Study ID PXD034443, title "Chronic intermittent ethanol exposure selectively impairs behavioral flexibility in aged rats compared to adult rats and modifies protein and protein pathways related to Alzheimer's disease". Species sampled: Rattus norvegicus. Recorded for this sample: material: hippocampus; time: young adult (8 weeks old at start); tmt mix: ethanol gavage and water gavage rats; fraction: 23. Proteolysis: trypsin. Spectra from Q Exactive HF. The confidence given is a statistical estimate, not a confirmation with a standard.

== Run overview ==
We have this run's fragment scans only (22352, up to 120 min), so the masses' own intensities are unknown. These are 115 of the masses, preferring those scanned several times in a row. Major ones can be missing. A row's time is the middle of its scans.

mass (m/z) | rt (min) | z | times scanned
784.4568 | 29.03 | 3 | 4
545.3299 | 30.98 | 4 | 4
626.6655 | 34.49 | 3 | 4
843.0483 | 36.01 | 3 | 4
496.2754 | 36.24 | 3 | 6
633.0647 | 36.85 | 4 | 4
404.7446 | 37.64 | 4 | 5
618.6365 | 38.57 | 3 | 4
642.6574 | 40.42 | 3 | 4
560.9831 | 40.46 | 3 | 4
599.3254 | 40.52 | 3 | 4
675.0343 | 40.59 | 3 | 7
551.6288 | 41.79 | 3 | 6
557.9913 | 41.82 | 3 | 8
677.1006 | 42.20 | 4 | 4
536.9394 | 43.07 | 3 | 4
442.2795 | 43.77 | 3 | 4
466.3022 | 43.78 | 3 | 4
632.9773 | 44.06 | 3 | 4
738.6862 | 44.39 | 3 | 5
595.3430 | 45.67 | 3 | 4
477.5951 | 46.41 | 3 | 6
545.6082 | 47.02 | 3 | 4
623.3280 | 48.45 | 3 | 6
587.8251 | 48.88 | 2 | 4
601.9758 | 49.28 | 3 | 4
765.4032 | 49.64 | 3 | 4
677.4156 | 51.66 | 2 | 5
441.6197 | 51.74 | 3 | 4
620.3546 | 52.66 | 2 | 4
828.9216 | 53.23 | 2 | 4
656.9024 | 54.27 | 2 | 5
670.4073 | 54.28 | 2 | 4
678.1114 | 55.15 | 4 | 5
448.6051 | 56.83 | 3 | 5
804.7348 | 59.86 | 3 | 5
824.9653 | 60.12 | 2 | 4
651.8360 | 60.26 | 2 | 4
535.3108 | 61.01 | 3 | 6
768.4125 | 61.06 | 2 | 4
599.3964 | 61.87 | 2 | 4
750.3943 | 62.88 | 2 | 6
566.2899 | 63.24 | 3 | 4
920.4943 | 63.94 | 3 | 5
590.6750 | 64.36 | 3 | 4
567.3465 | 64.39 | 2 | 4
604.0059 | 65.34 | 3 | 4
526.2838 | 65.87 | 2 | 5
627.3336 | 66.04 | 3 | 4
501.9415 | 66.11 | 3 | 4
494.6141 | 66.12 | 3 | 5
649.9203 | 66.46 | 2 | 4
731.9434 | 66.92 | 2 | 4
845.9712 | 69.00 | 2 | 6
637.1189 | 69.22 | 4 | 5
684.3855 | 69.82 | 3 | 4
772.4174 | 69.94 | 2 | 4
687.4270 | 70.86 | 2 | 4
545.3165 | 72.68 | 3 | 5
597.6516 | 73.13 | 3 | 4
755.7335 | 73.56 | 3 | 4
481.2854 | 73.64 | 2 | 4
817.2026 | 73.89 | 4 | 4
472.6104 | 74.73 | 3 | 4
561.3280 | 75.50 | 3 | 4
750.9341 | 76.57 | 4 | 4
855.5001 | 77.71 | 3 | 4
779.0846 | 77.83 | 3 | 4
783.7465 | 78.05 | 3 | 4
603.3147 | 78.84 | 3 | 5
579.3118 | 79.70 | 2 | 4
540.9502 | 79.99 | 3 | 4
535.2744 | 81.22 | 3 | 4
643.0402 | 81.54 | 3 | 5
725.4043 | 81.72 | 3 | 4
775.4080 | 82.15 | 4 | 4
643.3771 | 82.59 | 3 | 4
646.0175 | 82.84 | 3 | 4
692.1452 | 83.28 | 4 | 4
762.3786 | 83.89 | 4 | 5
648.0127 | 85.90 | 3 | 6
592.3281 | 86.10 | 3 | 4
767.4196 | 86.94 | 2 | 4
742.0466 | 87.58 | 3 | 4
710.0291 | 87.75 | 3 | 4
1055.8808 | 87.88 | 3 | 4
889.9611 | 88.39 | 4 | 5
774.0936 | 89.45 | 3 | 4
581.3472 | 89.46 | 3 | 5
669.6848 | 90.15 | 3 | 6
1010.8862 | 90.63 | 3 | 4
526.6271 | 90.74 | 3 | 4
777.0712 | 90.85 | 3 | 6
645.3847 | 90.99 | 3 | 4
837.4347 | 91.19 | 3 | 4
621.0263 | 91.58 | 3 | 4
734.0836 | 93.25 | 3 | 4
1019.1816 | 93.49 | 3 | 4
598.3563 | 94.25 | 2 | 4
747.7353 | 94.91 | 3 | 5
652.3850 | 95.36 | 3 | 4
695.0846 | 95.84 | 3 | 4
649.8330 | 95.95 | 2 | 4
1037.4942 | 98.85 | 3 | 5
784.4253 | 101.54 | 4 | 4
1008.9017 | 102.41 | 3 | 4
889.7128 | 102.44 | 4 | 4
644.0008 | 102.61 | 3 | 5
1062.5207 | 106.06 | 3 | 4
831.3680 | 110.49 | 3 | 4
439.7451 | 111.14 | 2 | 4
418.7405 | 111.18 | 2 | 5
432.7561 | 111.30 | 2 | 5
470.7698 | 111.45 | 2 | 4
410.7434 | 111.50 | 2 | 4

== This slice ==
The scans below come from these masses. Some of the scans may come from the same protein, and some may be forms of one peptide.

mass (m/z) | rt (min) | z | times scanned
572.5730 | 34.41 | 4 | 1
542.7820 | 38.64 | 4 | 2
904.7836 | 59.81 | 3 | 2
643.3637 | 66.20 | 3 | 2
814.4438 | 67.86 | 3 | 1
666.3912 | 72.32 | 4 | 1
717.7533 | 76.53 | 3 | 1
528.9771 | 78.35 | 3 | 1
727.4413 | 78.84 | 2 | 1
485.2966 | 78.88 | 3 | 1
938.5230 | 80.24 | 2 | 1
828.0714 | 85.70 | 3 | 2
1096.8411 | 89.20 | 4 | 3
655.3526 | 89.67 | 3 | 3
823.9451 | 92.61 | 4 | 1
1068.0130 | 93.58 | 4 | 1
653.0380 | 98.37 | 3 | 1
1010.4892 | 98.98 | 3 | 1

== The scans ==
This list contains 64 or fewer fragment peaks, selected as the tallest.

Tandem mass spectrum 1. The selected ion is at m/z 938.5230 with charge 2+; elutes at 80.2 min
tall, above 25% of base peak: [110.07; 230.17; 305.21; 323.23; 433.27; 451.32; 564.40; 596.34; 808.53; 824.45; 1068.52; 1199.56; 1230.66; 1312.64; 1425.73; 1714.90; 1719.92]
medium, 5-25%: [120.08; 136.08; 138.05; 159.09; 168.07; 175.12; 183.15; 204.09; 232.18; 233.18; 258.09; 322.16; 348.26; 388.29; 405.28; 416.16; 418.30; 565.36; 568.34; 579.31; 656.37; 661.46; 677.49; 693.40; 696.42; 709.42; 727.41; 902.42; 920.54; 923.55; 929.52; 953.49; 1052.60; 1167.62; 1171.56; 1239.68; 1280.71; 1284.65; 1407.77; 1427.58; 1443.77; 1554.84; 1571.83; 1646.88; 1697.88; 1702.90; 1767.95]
Interpretation: (tmtpro)-QYLDEDMLLK(tmtpro)
Probability: 99%
From: Secretogranin-2 (Scg2, P10362)
Peak assignments: 451.32 y1 +K(tmtpro); 564.40 y2 +L; 677.49 y3 +L; 808.53 y4 +M; 923.55 y5 +D; 1052.60 y6 +E; 1167.62 y7 +D; 1280.71 y8 +L; 1443.77 y9 +Y; 433.27 b1 +(tmtpro)-Q; 596.34 b2 +Y; 709.42 b3 +L; 824.45 b4 +D; 953.49 b5 +E; 1068.52 b6 +D; 1199.56 b7 +M; 1312.64 b8 +L; 1425.73 b9 +L; 579.31 b2-NH3; 405.28 a1; 568.34 a2; 1171.56 a7; 1284.65 a8; 929.52 prec-H2O^2; 136.08 Y immonium; 305.21 whole tag

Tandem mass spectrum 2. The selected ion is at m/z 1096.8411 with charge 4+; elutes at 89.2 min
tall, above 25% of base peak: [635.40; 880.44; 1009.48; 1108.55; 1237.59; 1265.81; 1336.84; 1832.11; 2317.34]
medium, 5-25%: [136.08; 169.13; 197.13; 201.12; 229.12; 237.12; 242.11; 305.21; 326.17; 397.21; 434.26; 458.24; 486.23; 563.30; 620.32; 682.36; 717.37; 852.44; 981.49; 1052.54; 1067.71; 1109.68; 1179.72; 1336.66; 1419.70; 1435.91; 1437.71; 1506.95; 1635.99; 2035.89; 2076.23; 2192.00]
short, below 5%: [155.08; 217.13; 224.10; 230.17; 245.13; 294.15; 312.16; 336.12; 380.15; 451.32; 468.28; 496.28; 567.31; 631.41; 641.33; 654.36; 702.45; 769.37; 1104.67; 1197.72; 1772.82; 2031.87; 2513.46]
Interpretation: (tmtpro)-EEGPYEVEVTYDGVPVPGSPFPVEAVAPTK(tmtpro)PSK(tmtpro)
Probability: 99%
From: Filamin A (Flna, A0A8I5ZV49)
Peak assignments: 451.32 y1 +K(tmtpro); 635.40 y3 +PS; 1067.71 y4 +K(tmtpro); 1265.81 y6 +PT; 1336.84 y7 +A; 1435.91 y8 +V; 1506.95 y9 +A; 1635.99 y10 +E; 1832.11 y12 +PV; 2076.23 y14 +PF; 2317.34 y17 +PGS; 2513.46 y19 +PV; 434.26 b1 +(tmtpro)-E; 563.30 b2 +E; 620.32 b3 +G; 717.37 b4 +P; 880.44 b5 +Y; 1009.48 b6 +E; 1108.55 b7 +V; 1237.59 b8 +E; 1336.66 b9 +V; 1437.71 b10 +T; 1772.82 b13 +YDG; 1419.70 b10-H2O; 852.44 a5; 155.08 int. GP; 169.13 int. VP-CO; 197.13 int. VP; 201.12 int. VT; 217.13 int. PF-CO; 224.10 int. PGS-H2O; 229.12 int. EV; 242.11 int. PGS; 245.13 int. PF; 326.17 int. PVE; 336.12 int. YDG; 380.15 int. TYD; 397.21 int. PVEA; 486.23 int. PGSPF; 496.28 int. PVEAV; 567.31 int. PVEAVA; 631.41 int. PTK(tmtpro); 641.33 int. PFPVEA; 702.45 int. APTK(tmtpro); 136.08 Y immonium; 305.21 whole tag

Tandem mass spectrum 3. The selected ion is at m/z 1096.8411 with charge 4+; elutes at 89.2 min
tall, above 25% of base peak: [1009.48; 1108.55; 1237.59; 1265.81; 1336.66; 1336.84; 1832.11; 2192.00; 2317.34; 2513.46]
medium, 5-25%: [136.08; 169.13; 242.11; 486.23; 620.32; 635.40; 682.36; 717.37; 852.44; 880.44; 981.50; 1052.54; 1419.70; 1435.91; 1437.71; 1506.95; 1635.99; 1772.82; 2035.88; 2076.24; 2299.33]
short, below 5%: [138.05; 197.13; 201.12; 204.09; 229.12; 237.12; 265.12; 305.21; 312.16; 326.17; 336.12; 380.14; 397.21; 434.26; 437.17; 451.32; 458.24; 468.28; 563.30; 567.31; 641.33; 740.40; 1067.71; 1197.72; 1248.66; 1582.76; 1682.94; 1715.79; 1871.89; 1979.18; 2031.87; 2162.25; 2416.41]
The same precursor as scan 2 and at about the same time. Recurring here: that scan's y7, y8, y9, y10, y12, y14, y17 and y19.
Interpretation: (tmtpro)-EEGPYEVEVTYDGVPVPGSPFPVEAVAPTK(tmtpro)PSK(tmtpro)
Probability: 99%
From: Filamin A (Flna, A0A8I5ZV49)
Peak assignments: 451.32 y1 +K(tmtpro); 635.40 y3 +PS; 1067.71 y4 +K(tmtpro); 1265.81 y6 +PT; 1336.84 y7 +A; 1435.91 y8 +V; 1506.95 y9 +A; 1635.99 y10 +E; 1832.11 y12 +PV; 1979.18 y13 +F; 2076.24 y14 +P; 2317.34 y17 +PGS; 2416.41 y18 +V; 2513.46 y19 +P; 434.26 b1 +(tmtpro)-E; 563.30 b2 +E; 620.32 b3 +G; 717.37 b4 +P; 880.44 b5 +Y; 1009.48 b6 +E; 1108.55 b7 +V; 1237.59 b8 +E; 1336.66 b9 +V; 1437.71 b10 +T; 1715.79 b12 +YD; 1772.82 b13 +G; 1871.89 b14 +V; 2299.33 y17-H2O; 1419.70 b10-H2O; 1582.76 b11-H2O; 852.44 a5; 169.13 int. VP-CO; 197.13 int. VP; 201.12 int. VT; 229.12 int. EV; 237.12 int. TY-CO; 242.11 int. PGS; 265.12 int. TY; 326.17 int. PVE; 336.12 int. YDG; 380.14 int. TYD; 397.21 int. PVEA; 437.17 int. TYDG; 486.23 int. PGSPF; 567.31 int. PVEAVA; 641.33 int. PFPVEA; 136.08 Y immonium; 305.21 whole tag

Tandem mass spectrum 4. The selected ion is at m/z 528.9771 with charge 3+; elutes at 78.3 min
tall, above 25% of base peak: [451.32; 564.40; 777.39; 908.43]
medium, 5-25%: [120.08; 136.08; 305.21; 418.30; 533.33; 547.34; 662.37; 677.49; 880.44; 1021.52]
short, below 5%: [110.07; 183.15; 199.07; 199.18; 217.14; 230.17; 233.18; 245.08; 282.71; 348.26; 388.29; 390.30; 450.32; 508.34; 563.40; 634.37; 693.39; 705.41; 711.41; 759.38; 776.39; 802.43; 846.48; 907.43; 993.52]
Relative to scan 1, this peptide measures about 291.12 Da lighter. The peaks in common include scan 1's y1, y2 and y3. Shifted by that mass: that scan's b3 to 418.30 (b1 here), b4 to 533.33 (b2 here), b5 to 662.37 (b3 here), b6 to 777.39 (b4 here), b7 to 908.43 (b5 here).
Interpretation: (tmtpro)-LDEDMLLK(tmtpro)
Probability: 99%
From: Secretogranin-2 (Scg2, P10362)
Peak assignments: 451.32 y1 +K(tmtpro); 564.40 y2 +L; 282.71 y2^2; 677.49 y3 +L; 418.30 b1 +(tmtpro)-L; 533.33 b2 +D; 662.37 b3 +E; 777.39 b4 +D; 908.43 b5 +M; 1021.52 b6 +L; 759.38 b4-H2O; 390.30 a1; 634.37 a3; 880.44 a5; 993.52 a6; 245.08 int. DE; 305.21 whole tag

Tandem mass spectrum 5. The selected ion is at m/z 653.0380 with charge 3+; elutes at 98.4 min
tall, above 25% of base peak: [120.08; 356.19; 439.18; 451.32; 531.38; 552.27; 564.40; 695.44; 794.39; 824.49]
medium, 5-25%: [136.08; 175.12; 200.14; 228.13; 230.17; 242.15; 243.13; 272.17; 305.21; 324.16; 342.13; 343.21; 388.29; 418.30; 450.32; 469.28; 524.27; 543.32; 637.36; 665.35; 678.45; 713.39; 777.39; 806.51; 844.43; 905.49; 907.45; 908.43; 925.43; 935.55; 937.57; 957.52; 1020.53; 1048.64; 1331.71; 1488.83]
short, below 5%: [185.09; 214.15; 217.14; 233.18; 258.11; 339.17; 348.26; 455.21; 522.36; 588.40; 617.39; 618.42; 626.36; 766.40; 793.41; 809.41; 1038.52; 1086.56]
Interpretation: NLQIPPEDLIEMLK(tmtpro)
Probability: 99%
From: Secretogranin-2 (Scg2, P10362)
Peak assignments: 451.32 y1 +K(tmtpro); 564.40 y2 +L; 695.44 y3 +M; 824.49 y4 +E; 937.57 y5 +I; 1488.83 y10; 228.13 b2 +NL; 356.19 b3 +Q; 469.28 b4 +I; 907.45 b8; 1020.53 b9 +L; 339.17 b3-NH3; 200.14 a2; 214.15 int. LQ-CO; 242.15 int. LQ; 243.13 int. IE; 324.16 int. PPE; 342.13 int. PED; 439.18 int. PPED; 455.21 int. PEDL; 552.27 int. PPEDL; 665.35 int. PPEDLI; 305.21 whole tag

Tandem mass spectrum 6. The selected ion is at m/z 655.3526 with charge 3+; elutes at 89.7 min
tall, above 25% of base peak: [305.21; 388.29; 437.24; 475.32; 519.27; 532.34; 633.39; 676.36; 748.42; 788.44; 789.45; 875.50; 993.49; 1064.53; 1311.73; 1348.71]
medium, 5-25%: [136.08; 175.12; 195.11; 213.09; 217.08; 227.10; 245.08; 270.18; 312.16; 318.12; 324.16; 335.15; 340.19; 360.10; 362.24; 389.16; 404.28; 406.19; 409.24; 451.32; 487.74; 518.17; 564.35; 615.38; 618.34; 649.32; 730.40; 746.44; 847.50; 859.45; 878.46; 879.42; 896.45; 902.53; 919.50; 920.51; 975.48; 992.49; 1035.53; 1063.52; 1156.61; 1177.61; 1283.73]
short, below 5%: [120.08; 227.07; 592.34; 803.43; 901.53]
Interpretation: (tmtpro)-GLGTDEDAIIGVLAC(cam)R
Probability: 99%
From: Annexin A4 (Anxa4, P55260)
Peak assignments: 175.12 y1 +R; 335.15 y2 +C(cam); 406.19 y3 +A; 519.27 y4 +L; 618.34 y5 +V; 788.44 y7 +IG; 901.53 y8 +I; 362.24 b1 +(tmtpro)-G; 475.32 b2 +L; 532.34 b3 +G; 633.39 b4 +T; 748.42 b5 +D; 992.49 b7 +ED; 1063.52 b8 +A; 318.12 y2-NH3; 389.16 y3-NH3; 615.38 b4-H2O; 730.40 b5-H2O; 859.45 b6-H2O; 1035.53 a8; 270.18 int. IGV; 360.10 int. DED; 305.21 whole tag

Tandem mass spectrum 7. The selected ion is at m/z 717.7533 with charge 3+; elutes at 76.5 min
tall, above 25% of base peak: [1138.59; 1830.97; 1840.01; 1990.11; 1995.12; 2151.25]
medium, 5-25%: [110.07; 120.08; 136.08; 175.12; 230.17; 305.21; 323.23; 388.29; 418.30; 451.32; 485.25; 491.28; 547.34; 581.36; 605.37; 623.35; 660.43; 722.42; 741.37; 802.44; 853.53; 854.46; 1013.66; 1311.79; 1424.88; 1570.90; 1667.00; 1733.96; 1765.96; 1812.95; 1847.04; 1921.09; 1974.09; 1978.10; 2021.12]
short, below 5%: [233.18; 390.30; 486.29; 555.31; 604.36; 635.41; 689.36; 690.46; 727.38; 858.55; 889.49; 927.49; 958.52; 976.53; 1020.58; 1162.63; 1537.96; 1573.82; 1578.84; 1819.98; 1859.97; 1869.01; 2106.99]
Interpretation: (tmtpro)-LYK(tmtpro)PNSILEFYR
Probability: 99%
From: Large ribosomal subunit protein uL3m (Mrpl3_predicted, A6I2M5)
Peak assignments: 175.12 y1 +R; 485.25 y3 +FY; 727.38 y5 +LE; 927.49 y7 +SI; 1138.59 y9 +PN; 1570.90 y10 +K(tmtpro); 1733.96 y11 +Y; 418.30 b1 +(tmtpro)-L; 581.36 b2 +Y; 1013.66 b3 +K(tmtpro); 1311.79 b6 +PNS; 1424.88 b7 +I; 1537.96 b8 +L; 1667.00 b9 +E; 390.30 a1; 2151.25 prec; 120.08 F immonium; 136.08 Y immonium; 305.21 whole tag

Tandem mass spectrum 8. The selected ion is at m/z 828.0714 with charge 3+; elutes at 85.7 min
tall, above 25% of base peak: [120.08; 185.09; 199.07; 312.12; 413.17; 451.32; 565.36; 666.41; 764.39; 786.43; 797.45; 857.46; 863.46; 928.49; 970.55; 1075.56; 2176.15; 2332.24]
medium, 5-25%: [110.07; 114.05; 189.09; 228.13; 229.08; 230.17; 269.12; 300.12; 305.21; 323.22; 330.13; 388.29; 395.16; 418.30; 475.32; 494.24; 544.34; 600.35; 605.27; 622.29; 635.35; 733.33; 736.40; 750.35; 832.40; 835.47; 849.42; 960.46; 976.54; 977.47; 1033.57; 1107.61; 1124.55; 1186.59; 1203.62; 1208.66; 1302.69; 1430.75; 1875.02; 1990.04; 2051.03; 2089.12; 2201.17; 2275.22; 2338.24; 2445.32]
Interpretation: (ac)-ADTTPNGPQGAGAVQFMMTNK(tmtpro)
Probability: 99%
From: Transmembrane protein 33 (Tmem33, Q9Z142)
Peak assignments: 451.32 y1 +K(tmtpro); 565.36 y2 +N; 666.41 y3 +T; 797.45 y4 +M; 928.49 y5 +M; 1075.56 y6 +F; 1203.62 y7 +Q; 1302.69 y8 +V; 1430.75 y10 +GA; 114.05 b1 +(ac)-A; 229.08 b2 +D; 330.13 b3 +T; 1186.59 y7-NH3; 312.12 b3-H2O; 413.17 b4-H2O; 228.13 int. GAV; 269.12 int. PNG; 494.24 int. PNGPQ; 120.08 F immonium; 305.21 whole tag

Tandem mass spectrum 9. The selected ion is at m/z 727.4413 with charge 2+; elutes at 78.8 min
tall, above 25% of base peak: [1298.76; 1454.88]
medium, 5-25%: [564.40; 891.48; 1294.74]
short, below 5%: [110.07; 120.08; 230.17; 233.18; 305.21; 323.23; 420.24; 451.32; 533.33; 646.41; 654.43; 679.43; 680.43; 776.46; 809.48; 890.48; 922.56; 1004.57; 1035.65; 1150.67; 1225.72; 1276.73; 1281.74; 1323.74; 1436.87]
Interpretation: (tmtpro)-DLLEDLK(tmtpro)
Probability: 85%
Next best: (tmtpro)-DLIEDLK(tmtpro), 5%
From: Annexin A4 (Anxa4, P55260)
Peak assignments, taking the likeliest candidate: 451.32 y1 +K(tmtpro); 564.40 y2 +L; 679.43 y3 +D; 420.24 b1 +(tmtpro)-D; 533.33 b2 +L; 646.41 b3 +L; 890.48 b5 +ED; 305.21 whole tag

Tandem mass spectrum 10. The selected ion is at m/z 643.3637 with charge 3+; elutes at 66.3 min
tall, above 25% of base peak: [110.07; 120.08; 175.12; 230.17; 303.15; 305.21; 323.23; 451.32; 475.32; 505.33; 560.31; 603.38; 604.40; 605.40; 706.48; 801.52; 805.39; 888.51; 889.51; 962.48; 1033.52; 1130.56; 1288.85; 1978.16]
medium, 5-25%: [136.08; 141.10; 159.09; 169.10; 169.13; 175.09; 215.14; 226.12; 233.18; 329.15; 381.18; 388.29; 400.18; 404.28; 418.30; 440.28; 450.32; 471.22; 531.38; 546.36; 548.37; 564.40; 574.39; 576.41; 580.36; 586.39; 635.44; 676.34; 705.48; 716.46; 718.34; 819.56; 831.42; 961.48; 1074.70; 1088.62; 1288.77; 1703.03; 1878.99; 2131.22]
Interpretation: (tmtpro)-VTVPVPAGVEDGQTVR
Probability: 90%
From: DnaJ homolog subfamily A member 3, mitochondrial (Dnaja3, A6K4R9)
Peak assignments: 175.12 y1 +R; 560.31 y5; 404.28 b1 +(tmtpro)-V; 505.33 b2 +T; 604.40 b3 +V; 586.39 b3-H2O; 576.41 a3; 305.21 whole tag

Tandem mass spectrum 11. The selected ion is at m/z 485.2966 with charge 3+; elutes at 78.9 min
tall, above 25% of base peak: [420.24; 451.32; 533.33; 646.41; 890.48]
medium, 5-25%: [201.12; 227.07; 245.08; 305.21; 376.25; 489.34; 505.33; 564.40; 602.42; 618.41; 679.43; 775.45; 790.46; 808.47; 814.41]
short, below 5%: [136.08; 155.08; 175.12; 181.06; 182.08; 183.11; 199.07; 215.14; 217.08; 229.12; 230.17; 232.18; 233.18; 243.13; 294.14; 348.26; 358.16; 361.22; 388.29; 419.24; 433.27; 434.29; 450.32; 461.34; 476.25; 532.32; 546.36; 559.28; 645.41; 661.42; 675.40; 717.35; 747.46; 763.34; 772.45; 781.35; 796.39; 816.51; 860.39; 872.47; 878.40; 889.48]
The same neutral mass as scan 9, in a different charge state and at about the same time. Recurring here: that scan's b1, b2, b3, b5, y1, y2 and y3.
Interpretation: (tmtpro)-DLLEDLK(tmtpro)
Probability: 90%
Next best: (tmtpro)-DLIEDLK(tmtpro), 5%
From: Annexin A4 (Anxa4, P55260)
Peak assignments, taking the likeliest candidate: 451.32 y1 +K(tmtpro); 564.40 y2 +L; 679.43 y3 +D; 808.47 y4 +E; 420.24 b1 +(tmtpro)-D; 533.33 b2 +L; 646.41 b3 +L; 775.45 b4 +E; 890.48 b5 +D; 434.29 y1-NH3; 661.42 y3-H2O; 790.46 y4-H2O; 872.47 b5-H2O; 505.33 a2; 618.41 a3; 747.46 a4; 201.12 int. DL-CO; 215.14 int. LE-CO; 217.08 int. ED-CO; 227.07 int. ED-H2O; 229.12 int. DL; 243.13 int. LE; 245.08 int. ED; 358.16 int. LED; 305.21 whole tag

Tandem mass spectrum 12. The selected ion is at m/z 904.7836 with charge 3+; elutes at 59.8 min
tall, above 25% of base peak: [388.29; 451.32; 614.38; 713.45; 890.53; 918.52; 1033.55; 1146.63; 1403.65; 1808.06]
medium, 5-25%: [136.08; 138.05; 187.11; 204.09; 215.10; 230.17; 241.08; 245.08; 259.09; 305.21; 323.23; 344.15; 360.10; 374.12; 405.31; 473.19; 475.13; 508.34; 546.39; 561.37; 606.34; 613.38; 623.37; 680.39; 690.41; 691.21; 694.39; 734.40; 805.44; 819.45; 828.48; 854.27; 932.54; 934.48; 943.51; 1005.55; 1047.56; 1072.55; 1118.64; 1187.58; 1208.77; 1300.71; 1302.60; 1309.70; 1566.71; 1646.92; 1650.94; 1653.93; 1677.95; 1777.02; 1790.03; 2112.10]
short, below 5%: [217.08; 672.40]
Interpretation: VDEEQK(tmtpro)LYTDDEDDVYK(tmtpro)
Probability: 99%
From: Secretogranin-2 (Scg2, P10362)
Peak assignments: 451.32 y1 +K(tmtpro); 614.38 y2 +Y; 713.45 y3 +V; 828.48 y4 +D; 943.51 y5 +D; 1072.55 y6 +E; 1187.58 y7 +D; 1302.60 y8 +D; 1403.65 y9 +T; 1566.71 y10 +Y; 2112.10 y12 +K(tmtpro)L; 215.10 b2 +VD; 344.15 b3 +E; 473.19 b4 +E; 1033.55 b6 +QK(tmtpro); 1146.63 b7 +L; 1309.70 b8 +Y; 187.11 a2; 1005.55 a6; 1118.64 a7; 217.08 int. TD; 241.08 int. EE-H2O; 245.08 int. DE; 259.09 int. EE; 360.10 int. DDE; 374.12 int. DEE; 475.13 int. DDED; 546.39 int. K(tmtpro)L; 561.37 int. QK(tmtpro); 672.40 int. EQK(tmtpro)-H2O; 690.41 int. EQK(tmtpro); 819.45 int. EEQK(tmtpro); 136.08 Y immonium; 305.21 whole tag

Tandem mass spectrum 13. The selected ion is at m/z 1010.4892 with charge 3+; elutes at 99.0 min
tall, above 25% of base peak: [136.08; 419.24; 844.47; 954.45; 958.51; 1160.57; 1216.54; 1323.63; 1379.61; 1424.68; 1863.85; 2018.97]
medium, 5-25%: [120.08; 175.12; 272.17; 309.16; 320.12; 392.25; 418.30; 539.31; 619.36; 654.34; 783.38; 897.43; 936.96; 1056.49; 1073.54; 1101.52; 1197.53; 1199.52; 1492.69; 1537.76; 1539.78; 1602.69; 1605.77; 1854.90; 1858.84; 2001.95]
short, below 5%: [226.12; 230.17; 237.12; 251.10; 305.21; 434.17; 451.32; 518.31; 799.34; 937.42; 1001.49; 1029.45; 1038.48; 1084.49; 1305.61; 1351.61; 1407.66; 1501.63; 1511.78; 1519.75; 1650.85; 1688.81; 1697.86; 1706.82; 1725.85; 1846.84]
Interpretation: (tmtpro)-SFDENGFDYLLTYSDNPQTVFPR
Probability: 99%
From: StAR-related lipid transfer domain containing 7 (Stard7, D3ZXY9)
Peak assignments: 175.12 y1 +R; 272.17 y2 +P; 419.24 y3 +F; 518.31 y4 +V; 619.36 y5 +T; 844.47 y7 +PQ; 958.51 y8 +N; 1073.54 y9 +D; 1160.57 y10 +S; 1323.63 y11 +Y; 1424.68 y12 +T; 1537.76 y13 +L; 1650.85 y14 +L; 392.25 b1 +(tmtpro)-S; 539.31 b2 +F; 654.34 b3 +D; 783.38 b4 +E; 897.43 b5 +N; 954.45 b6 +G; 1101.52 b7 +F; 1216.54 b8 +D; 1379.61 b9 +Y; 1492.69 b10 +L; 1605.77 b11 +L; 1706.82 b12 +T; 1305.61 y11-H2O; 1407.66 y12-NH3; 1519.75 y13-H2O; 937.42 b6-NH3; 1084.49 b7-NH3; 1199.52 b8-NH3; 1688.81 b12-H2O; 1351.61 a9; 226.12 int. PQ; 251.10 int. YS; 320.12 int. GFD; 434.17 int. NGFD; 120.08 F immonium; 136.08 Y immonium; 305.21 whole tag

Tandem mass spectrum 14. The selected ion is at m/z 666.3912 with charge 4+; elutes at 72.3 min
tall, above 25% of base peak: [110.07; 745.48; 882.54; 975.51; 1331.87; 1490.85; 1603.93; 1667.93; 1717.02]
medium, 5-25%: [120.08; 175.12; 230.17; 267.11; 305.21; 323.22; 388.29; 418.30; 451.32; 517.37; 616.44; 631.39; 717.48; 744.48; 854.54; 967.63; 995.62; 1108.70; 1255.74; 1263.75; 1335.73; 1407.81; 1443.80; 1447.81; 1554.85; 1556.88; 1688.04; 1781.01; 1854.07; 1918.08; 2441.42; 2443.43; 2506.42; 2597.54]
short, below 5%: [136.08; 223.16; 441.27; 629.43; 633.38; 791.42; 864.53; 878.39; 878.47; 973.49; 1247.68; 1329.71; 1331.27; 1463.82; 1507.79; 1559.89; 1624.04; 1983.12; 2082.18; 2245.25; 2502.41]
Interpretation: (tmtpro)-IVVEHIIM(ox)K(tmtpro)PSC(cam)PLFVR
Probability: 99%
From: Transmembrane protein 33 (Tmem33, Q9Z142)
Peak assignments: 175.12 y1 +R; 631.39 y5; 791.42 y6 +C(cam); 975.51 y8 +PS; 1407.81 y9 +K(tmtpro); 1554.85 y10 +M(ox); 1667.93 y11 +I; 1781.01 y12 +I; 1918.08 y13 +H; 2245.25 y16 +VVE; 418.30 b1 +(tmtpro)-I; 517.37 b2 +V; 616.44 b3 +V; 745.48 b4 +E; 882.54 b5 +H; 995.62 b6 +I; 1108.70 b7 +I; 1255.74 b8 +M(ox); 1688.04 b9 +K(tmtpro); 1490.85 y10-CH4SO; 1603.93 y11-CH4SO; 1717.02 y12-CH4SO; 1854.07 y13-CH4SO; 1983.12 y14-CH4SO; 2082.18 y15-CH4SO; 864.53 b5-H2O; 1624.04 b9-CH4SO; 717.48 a4; 854.54 a5; 967.63 a6; 267.11 int. EH; 110.07 H immonium; 120.08 F immonium; 305.21 whole tag

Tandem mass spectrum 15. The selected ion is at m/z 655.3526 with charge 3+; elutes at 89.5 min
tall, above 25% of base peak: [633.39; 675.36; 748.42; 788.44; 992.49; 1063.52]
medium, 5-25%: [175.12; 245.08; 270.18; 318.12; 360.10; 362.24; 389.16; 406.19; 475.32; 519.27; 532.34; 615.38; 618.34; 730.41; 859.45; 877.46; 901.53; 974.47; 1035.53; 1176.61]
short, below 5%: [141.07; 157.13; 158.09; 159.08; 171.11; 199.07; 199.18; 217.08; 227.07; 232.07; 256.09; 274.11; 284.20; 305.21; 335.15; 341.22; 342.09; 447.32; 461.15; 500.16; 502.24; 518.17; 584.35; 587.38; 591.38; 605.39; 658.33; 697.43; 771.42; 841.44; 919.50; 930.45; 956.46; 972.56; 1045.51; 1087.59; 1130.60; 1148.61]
The same precursor as scan 6 and at about the same time. The peaks in common include scan 6's b8, y1, y2, y3, y4, y5, y7 and y8.
Interpretation: (tmtpro)-GLGTDEDAIIGVLAC(cam)R
Probability: 99%
From: Annexin A4 (Anxa4, P55260)
Peak assignments: 175.12 y1 +R; 335.15 y2 +C(cam); 406.19 y3 +A; 519.27 y4 +L; 618.34 y5 +V; 675.36 y6 +G; 788.44 y7 +I; 901.53 y8 +I; 972.56 y9 +A; 1087.59 y10 +D; 362.24 b1 +(tmtpro)-G; 475.32 b2 +L; 532.34 b3 +G; 633.39 b4 +T; 748.42 b5 +D; 877.46 b6 +E; 992.49 b7 +D; 1063.52 b8 +A; 1176.61 b9 +I; 158.09 y1-NH3; 318.12 y2-NH3; 389.16 y3-NH3; 502.24 y4-NH3; 658.33 y6-NH3; 771.42 y7-NH3; 615.38 b4-H2O; 730.41 b5-H2O; 859.45 b6-H2O; 974.47 b7-H2O; 1045.51 b8-H2O; 447.32 a2; 605.39 a4; 1035.53 a8; 1148.61 a9; 141.07 int. GT-H2O; 159.08 int. GT; 171.11 int. LG; 199.07 int. TD-H2O; 217.08 int. TD; 227.07 int. DE-H2O; 232.07 int. AC(cam); 245.08 int. DE; 270.18 int. IGV; 284.20 int. IIG; 341.22 int. GVLA; 342.09 int. DED-H2O; 360.10 int. DED; 461.15 int. TDED; 305.21 whole tag

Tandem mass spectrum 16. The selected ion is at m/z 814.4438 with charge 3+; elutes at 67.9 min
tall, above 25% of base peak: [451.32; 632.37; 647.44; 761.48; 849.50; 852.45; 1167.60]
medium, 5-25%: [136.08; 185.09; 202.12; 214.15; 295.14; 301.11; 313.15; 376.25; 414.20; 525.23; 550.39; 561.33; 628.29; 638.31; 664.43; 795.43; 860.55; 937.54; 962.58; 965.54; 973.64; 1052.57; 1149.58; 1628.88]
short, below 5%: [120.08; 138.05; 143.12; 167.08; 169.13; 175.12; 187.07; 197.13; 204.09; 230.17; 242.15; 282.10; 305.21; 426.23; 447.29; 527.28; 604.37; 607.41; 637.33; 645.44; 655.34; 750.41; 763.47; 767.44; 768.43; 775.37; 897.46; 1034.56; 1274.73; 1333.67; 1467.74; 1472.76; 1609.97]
Interpretation: (tmtpro)-AANAYGISDPSQISDPVK(tmtpro)
Probability: 99%
From: Roundabout homolog 1 (Robo1, O55005)
Peak assignments: 451.32 y1 +K(tmtpro); 550.39 y2 +V; 647.44 y3 +P; 849.50 y5 +SD; 962.58 y6 +I; 1274.73 y9 +PSQ; 376.25 b1 +(tmtpro)-A; 447.29 b2 +A; 561.33 b3 +N; 632.37 b4 +A; 795.43 b5 +Y; 852.45 b6 +G; 965.54 b7 +I; 1052.57 b8 +S; 1167.60 b9 +D; 1628.88 y13-H2O; 1034.56 b8-H2O; 1149.58 b9-H2O; 1333.67 b11-H2O; 604.37 a4; 767.44 a5; 937.54 a7; 167.08 int. PS-H2O; 169.13 int. PV-CO; 185.09 int. PS; 197.13 int. PV; 214.15 int. QI-CO; 242.15 int. QI; 295.14 int. PSQ-H2O; 313.15 int. PSQ; 426.23 int. PSQI; 628.29 int. PSQISD; 136.08 Y immonium; 305.21 whole tag

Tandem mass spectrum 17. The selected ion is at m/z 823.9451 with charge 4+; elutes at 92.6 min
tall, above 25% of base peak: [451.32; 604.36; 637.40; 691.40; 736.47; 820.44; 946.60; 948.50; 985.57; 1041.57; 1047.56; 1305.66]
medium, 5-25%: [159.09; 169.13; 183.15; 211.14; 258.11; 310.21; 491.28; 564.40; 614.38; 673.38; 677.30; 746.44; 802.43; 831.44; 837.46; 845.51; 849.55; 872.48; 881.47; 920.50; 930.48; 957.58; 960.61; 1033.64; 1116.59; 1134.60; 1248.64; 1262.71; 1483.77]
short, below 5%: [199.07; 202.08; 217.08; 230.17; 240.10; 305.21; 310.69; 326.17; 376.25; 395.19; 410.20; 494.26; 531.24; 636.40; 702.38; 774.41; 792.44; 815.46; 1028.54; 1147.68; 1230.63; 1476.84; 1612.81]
Interpretation: (tmtpro)-ADLSEQVSNGPVESVTLDNSPLVWK(tmtpro)
Probability: 99%
From: Striatin 4 (Strn4, A0A8I6AK86)
Peak assignments: 451.32 y1 +K(tmtpro); 637.40 y2 +W; 736.47 y3 +V; 849.55 y4 +L; 946.60 y5 +P; 1033.64 y6 +S; 1147.68 y7 +N; 1262.71 y8 +D; 1476.84 y10 +TL; 376.25 b1 +(tmtpro)-A; 491.28 b2 +D; 604.36 b3 +L; 691.40 b4 +S; 820.44 b5 +E; 948.50 b6 +Q; 1047.56 b7 +V; 1134.60 b8 +S; 1248.64 b9 +N; 1305.66 b10 +G; 310.69 y2-NH3^2; 673.38 b4-H2O; 802.43 b5-H2O; 930.48 b6-H2O; 1116.59 b8-H2O; 1230.63 b9-H2O; 1483.77 b12-H2O; 1612.81 b13-H2O; 792.44 a5; 920.50 a6; 183.15 int. PL-CO; 199.07 int. SE-H2O; 202.08 int. SN; 211.14 int. PL; 217.08 int. SE; 310.21 int. PLV; 326.17 int. PVE; 159.09 W immonium; 305.21 whole tag

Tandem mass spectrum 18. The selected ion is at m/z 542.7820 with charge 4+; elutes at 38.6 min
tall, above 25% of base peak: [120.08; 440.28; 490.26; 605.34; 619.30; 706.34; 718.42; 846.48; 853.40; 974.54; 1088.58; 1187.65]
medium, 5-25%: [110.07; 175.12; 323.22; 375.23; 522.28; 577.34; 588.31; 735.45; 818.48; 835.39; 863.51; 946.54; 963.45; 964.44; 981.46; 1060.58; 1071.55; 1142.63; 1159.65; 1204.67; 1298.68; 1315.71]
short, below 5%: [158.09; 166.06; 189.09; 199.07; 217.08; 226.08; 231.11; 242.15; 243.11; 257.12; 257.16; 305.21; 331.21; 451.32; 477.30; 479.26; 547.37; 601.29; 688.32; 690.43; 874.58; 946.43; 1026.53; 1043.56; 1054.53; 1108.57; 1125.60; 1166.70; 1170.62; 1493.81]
Interpretation: (tmtpro)-YHLQQNVQFSEDTVR
Probability: 99%
From: Serine/threonine-protein kinase 32C (Stk32c, D4A3D9)
Peak assignments: 175.12 y1 +R; 375.23 y3 +TV; 490.26 y4 +D; 619.30 y5 +E; 706.34 y6 +S; 853.40 y7 +F; 981.46 y8 +Q; 605.34 b2 +(tmtpro)-YH; 718.42 b3 +L; 846.48 b4 +Q; 974.54 b5 +Q; 1088.58 b6 +N; 1187.65 b7 +V; 1315.71 b8 +Q; 158.09 y1-NH3; 257.16 y2-NH3; 601.29 y5-H2O; 688.32 y6-H2O; 835.39 y7-H2O; 963.45 y8-H2O; 964.44 y8-NH3; 479.26 b5-NH3^2; 1071.55 b6-NH3; 1170.62 b7-NH3; 1298.68 b8-NH3; 440.28 a1; 577.34 a2; 690.43 a3; 818.48 a4; 946.54 a5; 1060.58 a6; 1159.65 a7; 189.09 int. SE-CO; 199.07 int. SE-H2O; 217.08 int. SE; 242.15 int. LQ; 243.11 int. QN; 257.12 int. QQ; 110.07 H immonium; 120.08 F immonium; 305.21 whole tag

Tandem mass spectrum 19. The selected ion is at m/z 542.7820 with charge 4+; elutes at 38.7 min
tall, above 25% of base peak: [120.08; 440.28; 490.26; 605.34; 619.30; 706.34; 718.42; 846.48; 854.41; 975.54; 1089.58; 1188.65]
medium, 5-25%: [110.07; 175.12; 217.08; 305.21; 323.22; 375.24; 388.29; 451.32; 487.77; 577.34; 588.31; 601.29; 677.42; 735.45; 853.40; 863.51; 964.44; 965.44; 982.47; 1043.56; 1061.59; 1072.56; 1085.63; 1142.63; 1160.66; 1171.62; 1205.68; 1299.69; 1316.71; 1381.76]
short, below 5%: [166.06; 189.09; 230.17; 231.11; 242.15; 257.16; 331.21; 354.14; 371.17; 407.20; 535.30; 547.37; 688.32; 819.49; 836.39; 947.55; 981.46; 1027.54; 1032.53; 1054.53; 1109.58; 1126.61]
The same precursor as scan 18 and at about the same time. Recurring here: scan 18's b4, y1, y3, y4, y5, y6, y7 and y8.
Interpretation: (tmtpro)-YHLQQNVQFSEDTVR
Probability: 99%
From: Serine/threonine-protein kinase 32C (Stk32c, D4A3D9)
Peak assignments: 175.12 y1 +R; 375.24 y3 +TV; 490.26 y4 +D; 619.30 y5 +E; 706.34 y6 +S; 853.40 y7 +F; 981.46 y8 +Q; 605.34 b2 +(tmtpro)-YH; 718.42 b3 +L; 846.48 b4 +Q; 487.77 b5^2 +Q; 257.16 y2-NH3; 601.29 y5-H2O; 688.32 y6-H2O; 964.44 y8-NH3; 440.28 a1; 577.34 a2; 189.09 int. SE-CO; 217.08 int. SE; 242.15 int. LQ; 371.17 int. QQN; 110.07 H immonium; 120.08 F immonium; 305.21 whole tag

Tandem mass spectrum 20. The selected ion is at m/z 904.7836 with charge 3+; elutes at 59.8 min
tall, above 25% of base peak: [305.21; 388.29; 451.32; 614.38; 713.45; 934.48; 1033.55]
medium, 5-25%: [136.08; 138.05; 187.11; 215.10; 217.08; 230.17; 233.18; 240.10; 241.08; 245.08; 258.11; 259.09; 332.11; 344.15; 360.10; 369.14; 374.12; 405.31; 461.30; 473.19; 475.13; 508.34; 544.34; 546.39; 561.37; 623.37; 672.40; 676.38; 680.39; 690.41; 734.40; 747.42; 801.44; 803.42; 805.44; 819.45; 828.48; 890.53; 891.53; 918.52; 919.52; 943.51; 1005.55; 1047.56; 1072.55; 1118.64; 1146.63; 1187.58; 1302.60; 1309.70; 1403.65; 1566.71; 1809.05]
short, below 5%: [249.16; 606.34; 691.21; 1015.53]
Same precursor as scan 12 and at about the same time. Shared peaks include that scan's y3, y4, y5, y6, y7, y8, y9 and y10.
Interpretation: VDEEQK(tmtpro)LYTDDEDDVYK(tmtpro)
Probability: 99%
From: Secretogranin-2 (Scg2, P10362)
Peak assignments: 451.32 y1 +K(tmtpro); 614.38 y2 +Y; 713.45 y3 +V; 828.48 y4 +D; 943.51 y5 +D; 1072.55 y6 +E; 1187.58 y7 +D; 1302.60 y8 +D; 1403.65 y9 +T; 1566.71 y10 +Y; 215.10 b2 +VD; 344.15 b3 +E; 473.19 b4 +E; 1033.55 b6 +QK(tmtpro); 1146.63 b7 +L; 1309.70 b8 +Y; 1015.53 b6-H2O; 187.11 a2; 1005.55 a6; 1118.64 a7; 217.08 int. TD; 240.10 int. EQ-H2O; 241.08 int. EE-H2O; 245.08 int. DE; 258.11 int. EQ; 259.09 int. EE; 332.11 int. TDD; 360.10 int. DDE; 374.12 int. DEE; 475.13 int. DDED; 546.39 int. K(tmtpro)L; 561.37 int. QK(tmtpro); 672.40 int. EQK(tmtpro)-H2O; 690.41 int. EQK(tmtpro); 819.45 int. EEQK(tmtpro); 136.08 Y immonium; 305.21 whole tag

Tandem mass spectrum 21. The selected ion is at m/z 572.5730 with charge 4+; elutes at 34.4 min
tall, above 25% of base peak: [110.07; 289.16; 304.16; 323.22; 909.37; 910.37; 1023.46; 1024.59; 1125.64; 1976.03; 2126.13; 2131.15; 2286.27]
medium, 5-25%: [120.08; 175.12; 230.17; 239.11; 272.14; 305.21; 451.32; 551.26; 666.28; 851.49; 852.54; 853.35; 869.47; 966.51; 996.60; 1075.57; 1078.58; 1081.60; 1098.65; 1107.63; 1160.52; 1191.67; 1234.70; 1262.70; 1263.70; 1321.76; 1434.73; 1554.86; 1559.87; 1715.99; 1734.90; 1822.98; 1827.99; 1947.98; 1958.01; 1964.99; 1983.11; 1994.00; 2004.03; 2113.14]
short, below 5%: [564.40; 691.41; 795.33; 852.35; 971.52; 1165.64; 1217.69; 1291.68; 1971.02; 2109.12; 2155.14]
Interpretation: (tmtpro)-K(tmtpro)DGSPLDDK(tmtpro)DER
Probability: 90%
From: Roundabout homolog 1 (Robo1, O55005)
Peak assignments: 175.12 y1 +R; 304.16 y2 +E; 851.49 y4 +K(tmtpro)D; 966.51 y5 +D; 1291.68 y8 +PLD; 852.54 b2 +(tmtpro)-K(tmtpro)D; 996.60 b4 +GS; 1321.76 b7 +PLD; 305.21 whole tag

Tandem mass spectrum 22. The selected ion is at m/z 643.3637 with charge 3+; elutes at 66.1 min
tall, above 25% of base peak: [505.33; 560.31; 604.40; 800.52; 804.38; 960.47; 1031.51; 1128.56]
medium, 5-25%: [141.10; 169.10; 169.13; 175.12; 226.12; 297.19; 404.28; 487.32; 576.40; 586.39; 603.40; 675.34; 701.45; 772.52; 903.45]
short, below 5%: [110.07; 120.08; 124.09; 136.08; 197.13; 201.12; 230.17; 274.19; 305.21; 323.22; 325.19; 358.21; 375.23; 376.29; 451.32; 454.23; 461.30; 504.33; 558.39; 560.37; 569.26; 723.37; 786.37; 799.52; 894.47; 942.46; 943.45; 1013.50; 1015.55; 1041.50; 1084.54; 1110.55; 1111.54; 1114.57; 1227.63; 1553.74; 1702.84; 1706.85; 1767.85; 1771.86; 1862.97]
Same precursor as scan 10 and at about the same time. Recurring here: that scan's b1, b2, b3, y1 and y5.
Interpretation: (tmtpro)-VTVPVPAGVEDGQTVR
Probability: 99%
From: DnaJ homolog subfamily A member 3, mitochondrial (Dnaja3, A6K4R9)
Peak assignments: 175.12 y1 +R; 274.19 y2 +V; 375.23 y3 +T; 560.31 y5 +GQ; 675.34 y6 +D; 804.38 y7 +E; 903.45 y8 +V; 960.47 y9 +G; 1031.51 y10 +A; 1128.56 y11 +P; 1227.63 y12 +V; 404.28 b1 +(tmtpro)-V; 505.33 b2 +T; 604.40 b3 +V; 701.45 b4 +P; 800.52 b5 +V; 358.21 y3-NH3; 786.37 y7-H2O; 942.46 y9-H2O; 943.45 y9-NH3; 1013.50 y10-H2O; 1110.55 y11-H2O; 1111.54 y11-NH3; 487.32 b2-H2O; 586.39 b3-H2O; 376.29 a1; 576.40 a3; 772.52 a5; 141.10 int. PA-CO; 169.10 int. PA; 169.13 int. VP-CO; 197.13 int. VP; 201.12 int. TV; 226.12 int. PAG; 325.19 int. VPAG; 454.23 int. PAGVE; 569.26 int. PAGVED; 305.21 whole tag

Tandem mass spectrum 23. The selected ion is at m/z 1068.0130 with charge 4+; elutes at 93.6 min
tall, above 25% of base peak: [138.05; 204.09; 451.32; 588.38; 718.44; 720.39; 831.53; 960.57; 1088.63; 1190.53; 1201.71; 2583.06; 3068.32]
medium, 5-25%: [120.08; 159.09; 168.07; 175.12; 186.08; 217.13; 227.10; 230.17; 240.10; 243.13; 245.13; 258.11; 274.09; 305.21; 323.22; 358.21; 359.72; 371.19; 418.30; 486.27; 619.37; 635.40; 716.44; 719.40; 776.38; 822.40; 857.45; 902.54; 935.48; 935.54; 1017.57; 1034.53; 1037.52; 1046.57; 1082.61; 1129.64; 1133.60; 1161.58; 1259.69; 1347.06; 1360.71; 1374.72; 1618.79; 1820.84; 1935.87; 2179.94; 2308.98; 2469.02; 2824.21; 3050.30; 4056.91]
Interpretation: (tmtpro)-LGGSVLEQIPFLQNC(cam)EDEDSDEDDELDSVQHK(tmtpro)
Probability: 99%
From: Striatin 4 (Strn4, A0A8I6AK86)
Peak assignments: 451.32 y1 +K(tmtpro); 588.38 y2 +H; 716.44 y3 +Q; 902.54 y5 +SV; 1017.57 y6 +D; 1259.69 y8 +EL; 1374.72 y9 +D; 1618.79 y11 +ED; 1820.84 y13 +SD; 1935.87 y14 +D; 2179.94 y16 +DE; 2308.98 y17 +E; 2469.02 y18 +C(cam); 2583.06 y19 +N; 2824.21 y21 +LQ; 3068.32 y23 +PF; 418.30 b1 +(tmtpro)-L; 619.37 b4 +GGS; 718.44 b5 +V; 831.53 b6 +L; 960.57 b7 +E; 1088.63 b8 +Q; 1201.71 b9 +I; 1347.06 y20-H2O^2; 3050.30 y23-H2O; 217.13 int. PF-CO; 240.10 int. EQ-H2O; 243.13 int. LE; 245.13 int. PF; 258.11 int. EQ; 358.21 int. IPF; 371.19 int. LEQ; 486.27 int. QIPF; 120.08 F immonium; 305.21 whole tag
Another precursor seems to contribute: (tmtpro)-DLWPMVSPEDTQSLSFSEESPSK(tmtpro), 3+, precursor 1068.87. Ions: 635.40 y3; 719.40 b3; 1046.57 b6; 1133.60 b7

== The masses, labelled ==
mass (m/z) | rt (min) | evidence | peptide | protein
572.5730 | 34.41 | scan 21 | (tmtpro)-K(tmtpro)DGSPLDDK(tmtpro)DER | Robo1
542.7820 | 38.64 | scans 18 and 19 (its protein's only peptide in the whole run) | (tmtpro)-YHLQQNVQFSEDTVR | Stk32c (rests on one peptide)
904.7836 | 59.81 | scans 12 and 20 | VDEEQK(tmtpro)LYTDDEDDVYK(tmtpro) | Scg2
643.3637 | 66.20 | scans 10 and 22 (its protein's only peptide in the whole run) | (tmtpro)-VTVPVPAGVEDGQTVR | Dnaja3 (rests on one peptide)
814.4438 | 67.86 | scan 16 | (tmtpro)-AANAYGISDPSQISDPVK(tmtpro) | Robo1
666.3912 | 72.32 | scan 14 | (tmtpro)-IVVEHIIM(ox)K(tmtpro)PSC(cam)PLFVR | Tmem33
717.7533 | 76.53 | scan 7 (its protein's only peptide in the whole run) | (tmtpro)-LYK(tmtpro)PNSILEFYR | Large ribosomal subunit protein uL3m (A6I2M5) (rests on one peptide)
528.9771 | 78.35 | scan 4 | (tmtpro)-LDEDMLLK(tmtpro) | Scg2
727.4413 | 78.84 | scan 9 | (tmtpro)-DLLEDLK(tmtpro) | Anxa4
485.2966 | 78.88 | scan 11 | (tmtpro)-DLLEDLK(tmtpro) | Anxa4
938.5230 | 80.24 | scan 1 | (tmtpro)-QYLDEDMLLK(tmtpro) | Scg2
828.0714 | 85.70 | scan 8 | (ac)-ADTTPNGPQGAGAVQFMMTNK(tmtpro) | Tmem33
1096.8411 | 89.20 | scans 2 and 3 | (tmtpro)-EEGPYEVEVTYDGVPVPGSPFPVEAVAPTK(tmtpro)PSK(tmtpro) | Flna
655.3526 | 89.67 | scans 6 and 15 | (tmtpro)-GLGTDEDAIIGVLAC(cam)R | Anxa4
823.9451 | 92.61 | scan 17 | (tmtpro)-ADLSEQVSNGPVESVTLDNSPLVWK(tmtpro) | Strn4
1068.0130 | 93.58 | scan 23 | (tmtpro)-LGGSVLEQIPFLQNC(cam)EDEDSDEDDELDSVQHK(tmtpro) | Strn4
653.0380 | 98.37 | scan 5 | NLQIPPEDLIEMLK(tmtpro) | Scg2
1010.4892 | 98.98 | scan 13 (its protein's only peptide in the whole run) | (tmtpro)-SFDENGFDYLLTYSDNPQTVFPR | Stard7 (rests on one peptide)

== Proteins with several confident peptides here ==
- Scans 1, 4, 5, 12 and 20: 4 peptides of Secretogranin-2 (Scg2, P10362). These scans cover residues 221-237, 359-372 and 585-594 of its 619 residues.
- Scans 6, 9, 11 and 15: 2 peptides of Annexin A4 (Anxa4, P55260). These scans cover residues 29-44 and 63-69 of its 319 residues.
- Scans 8 and 14: 2 peptides of Transmembrane protein 33 (Tmem33, Q9Z142). These scans cover residues 2-22 and 213-229 of its 247 residues.
- Scans 16 and 21: 2 peptides of Roundabout homolog 1 (Robo1, O55005). These scans cover residues 206-217 and 636-653 of its 1651 residues.
- Scans 17 and 23: 2 peptides of Striatin 4 (Strn4, A0A8I6AK86). These scans cover residues 147-171 and 256-287 of its 759 residues.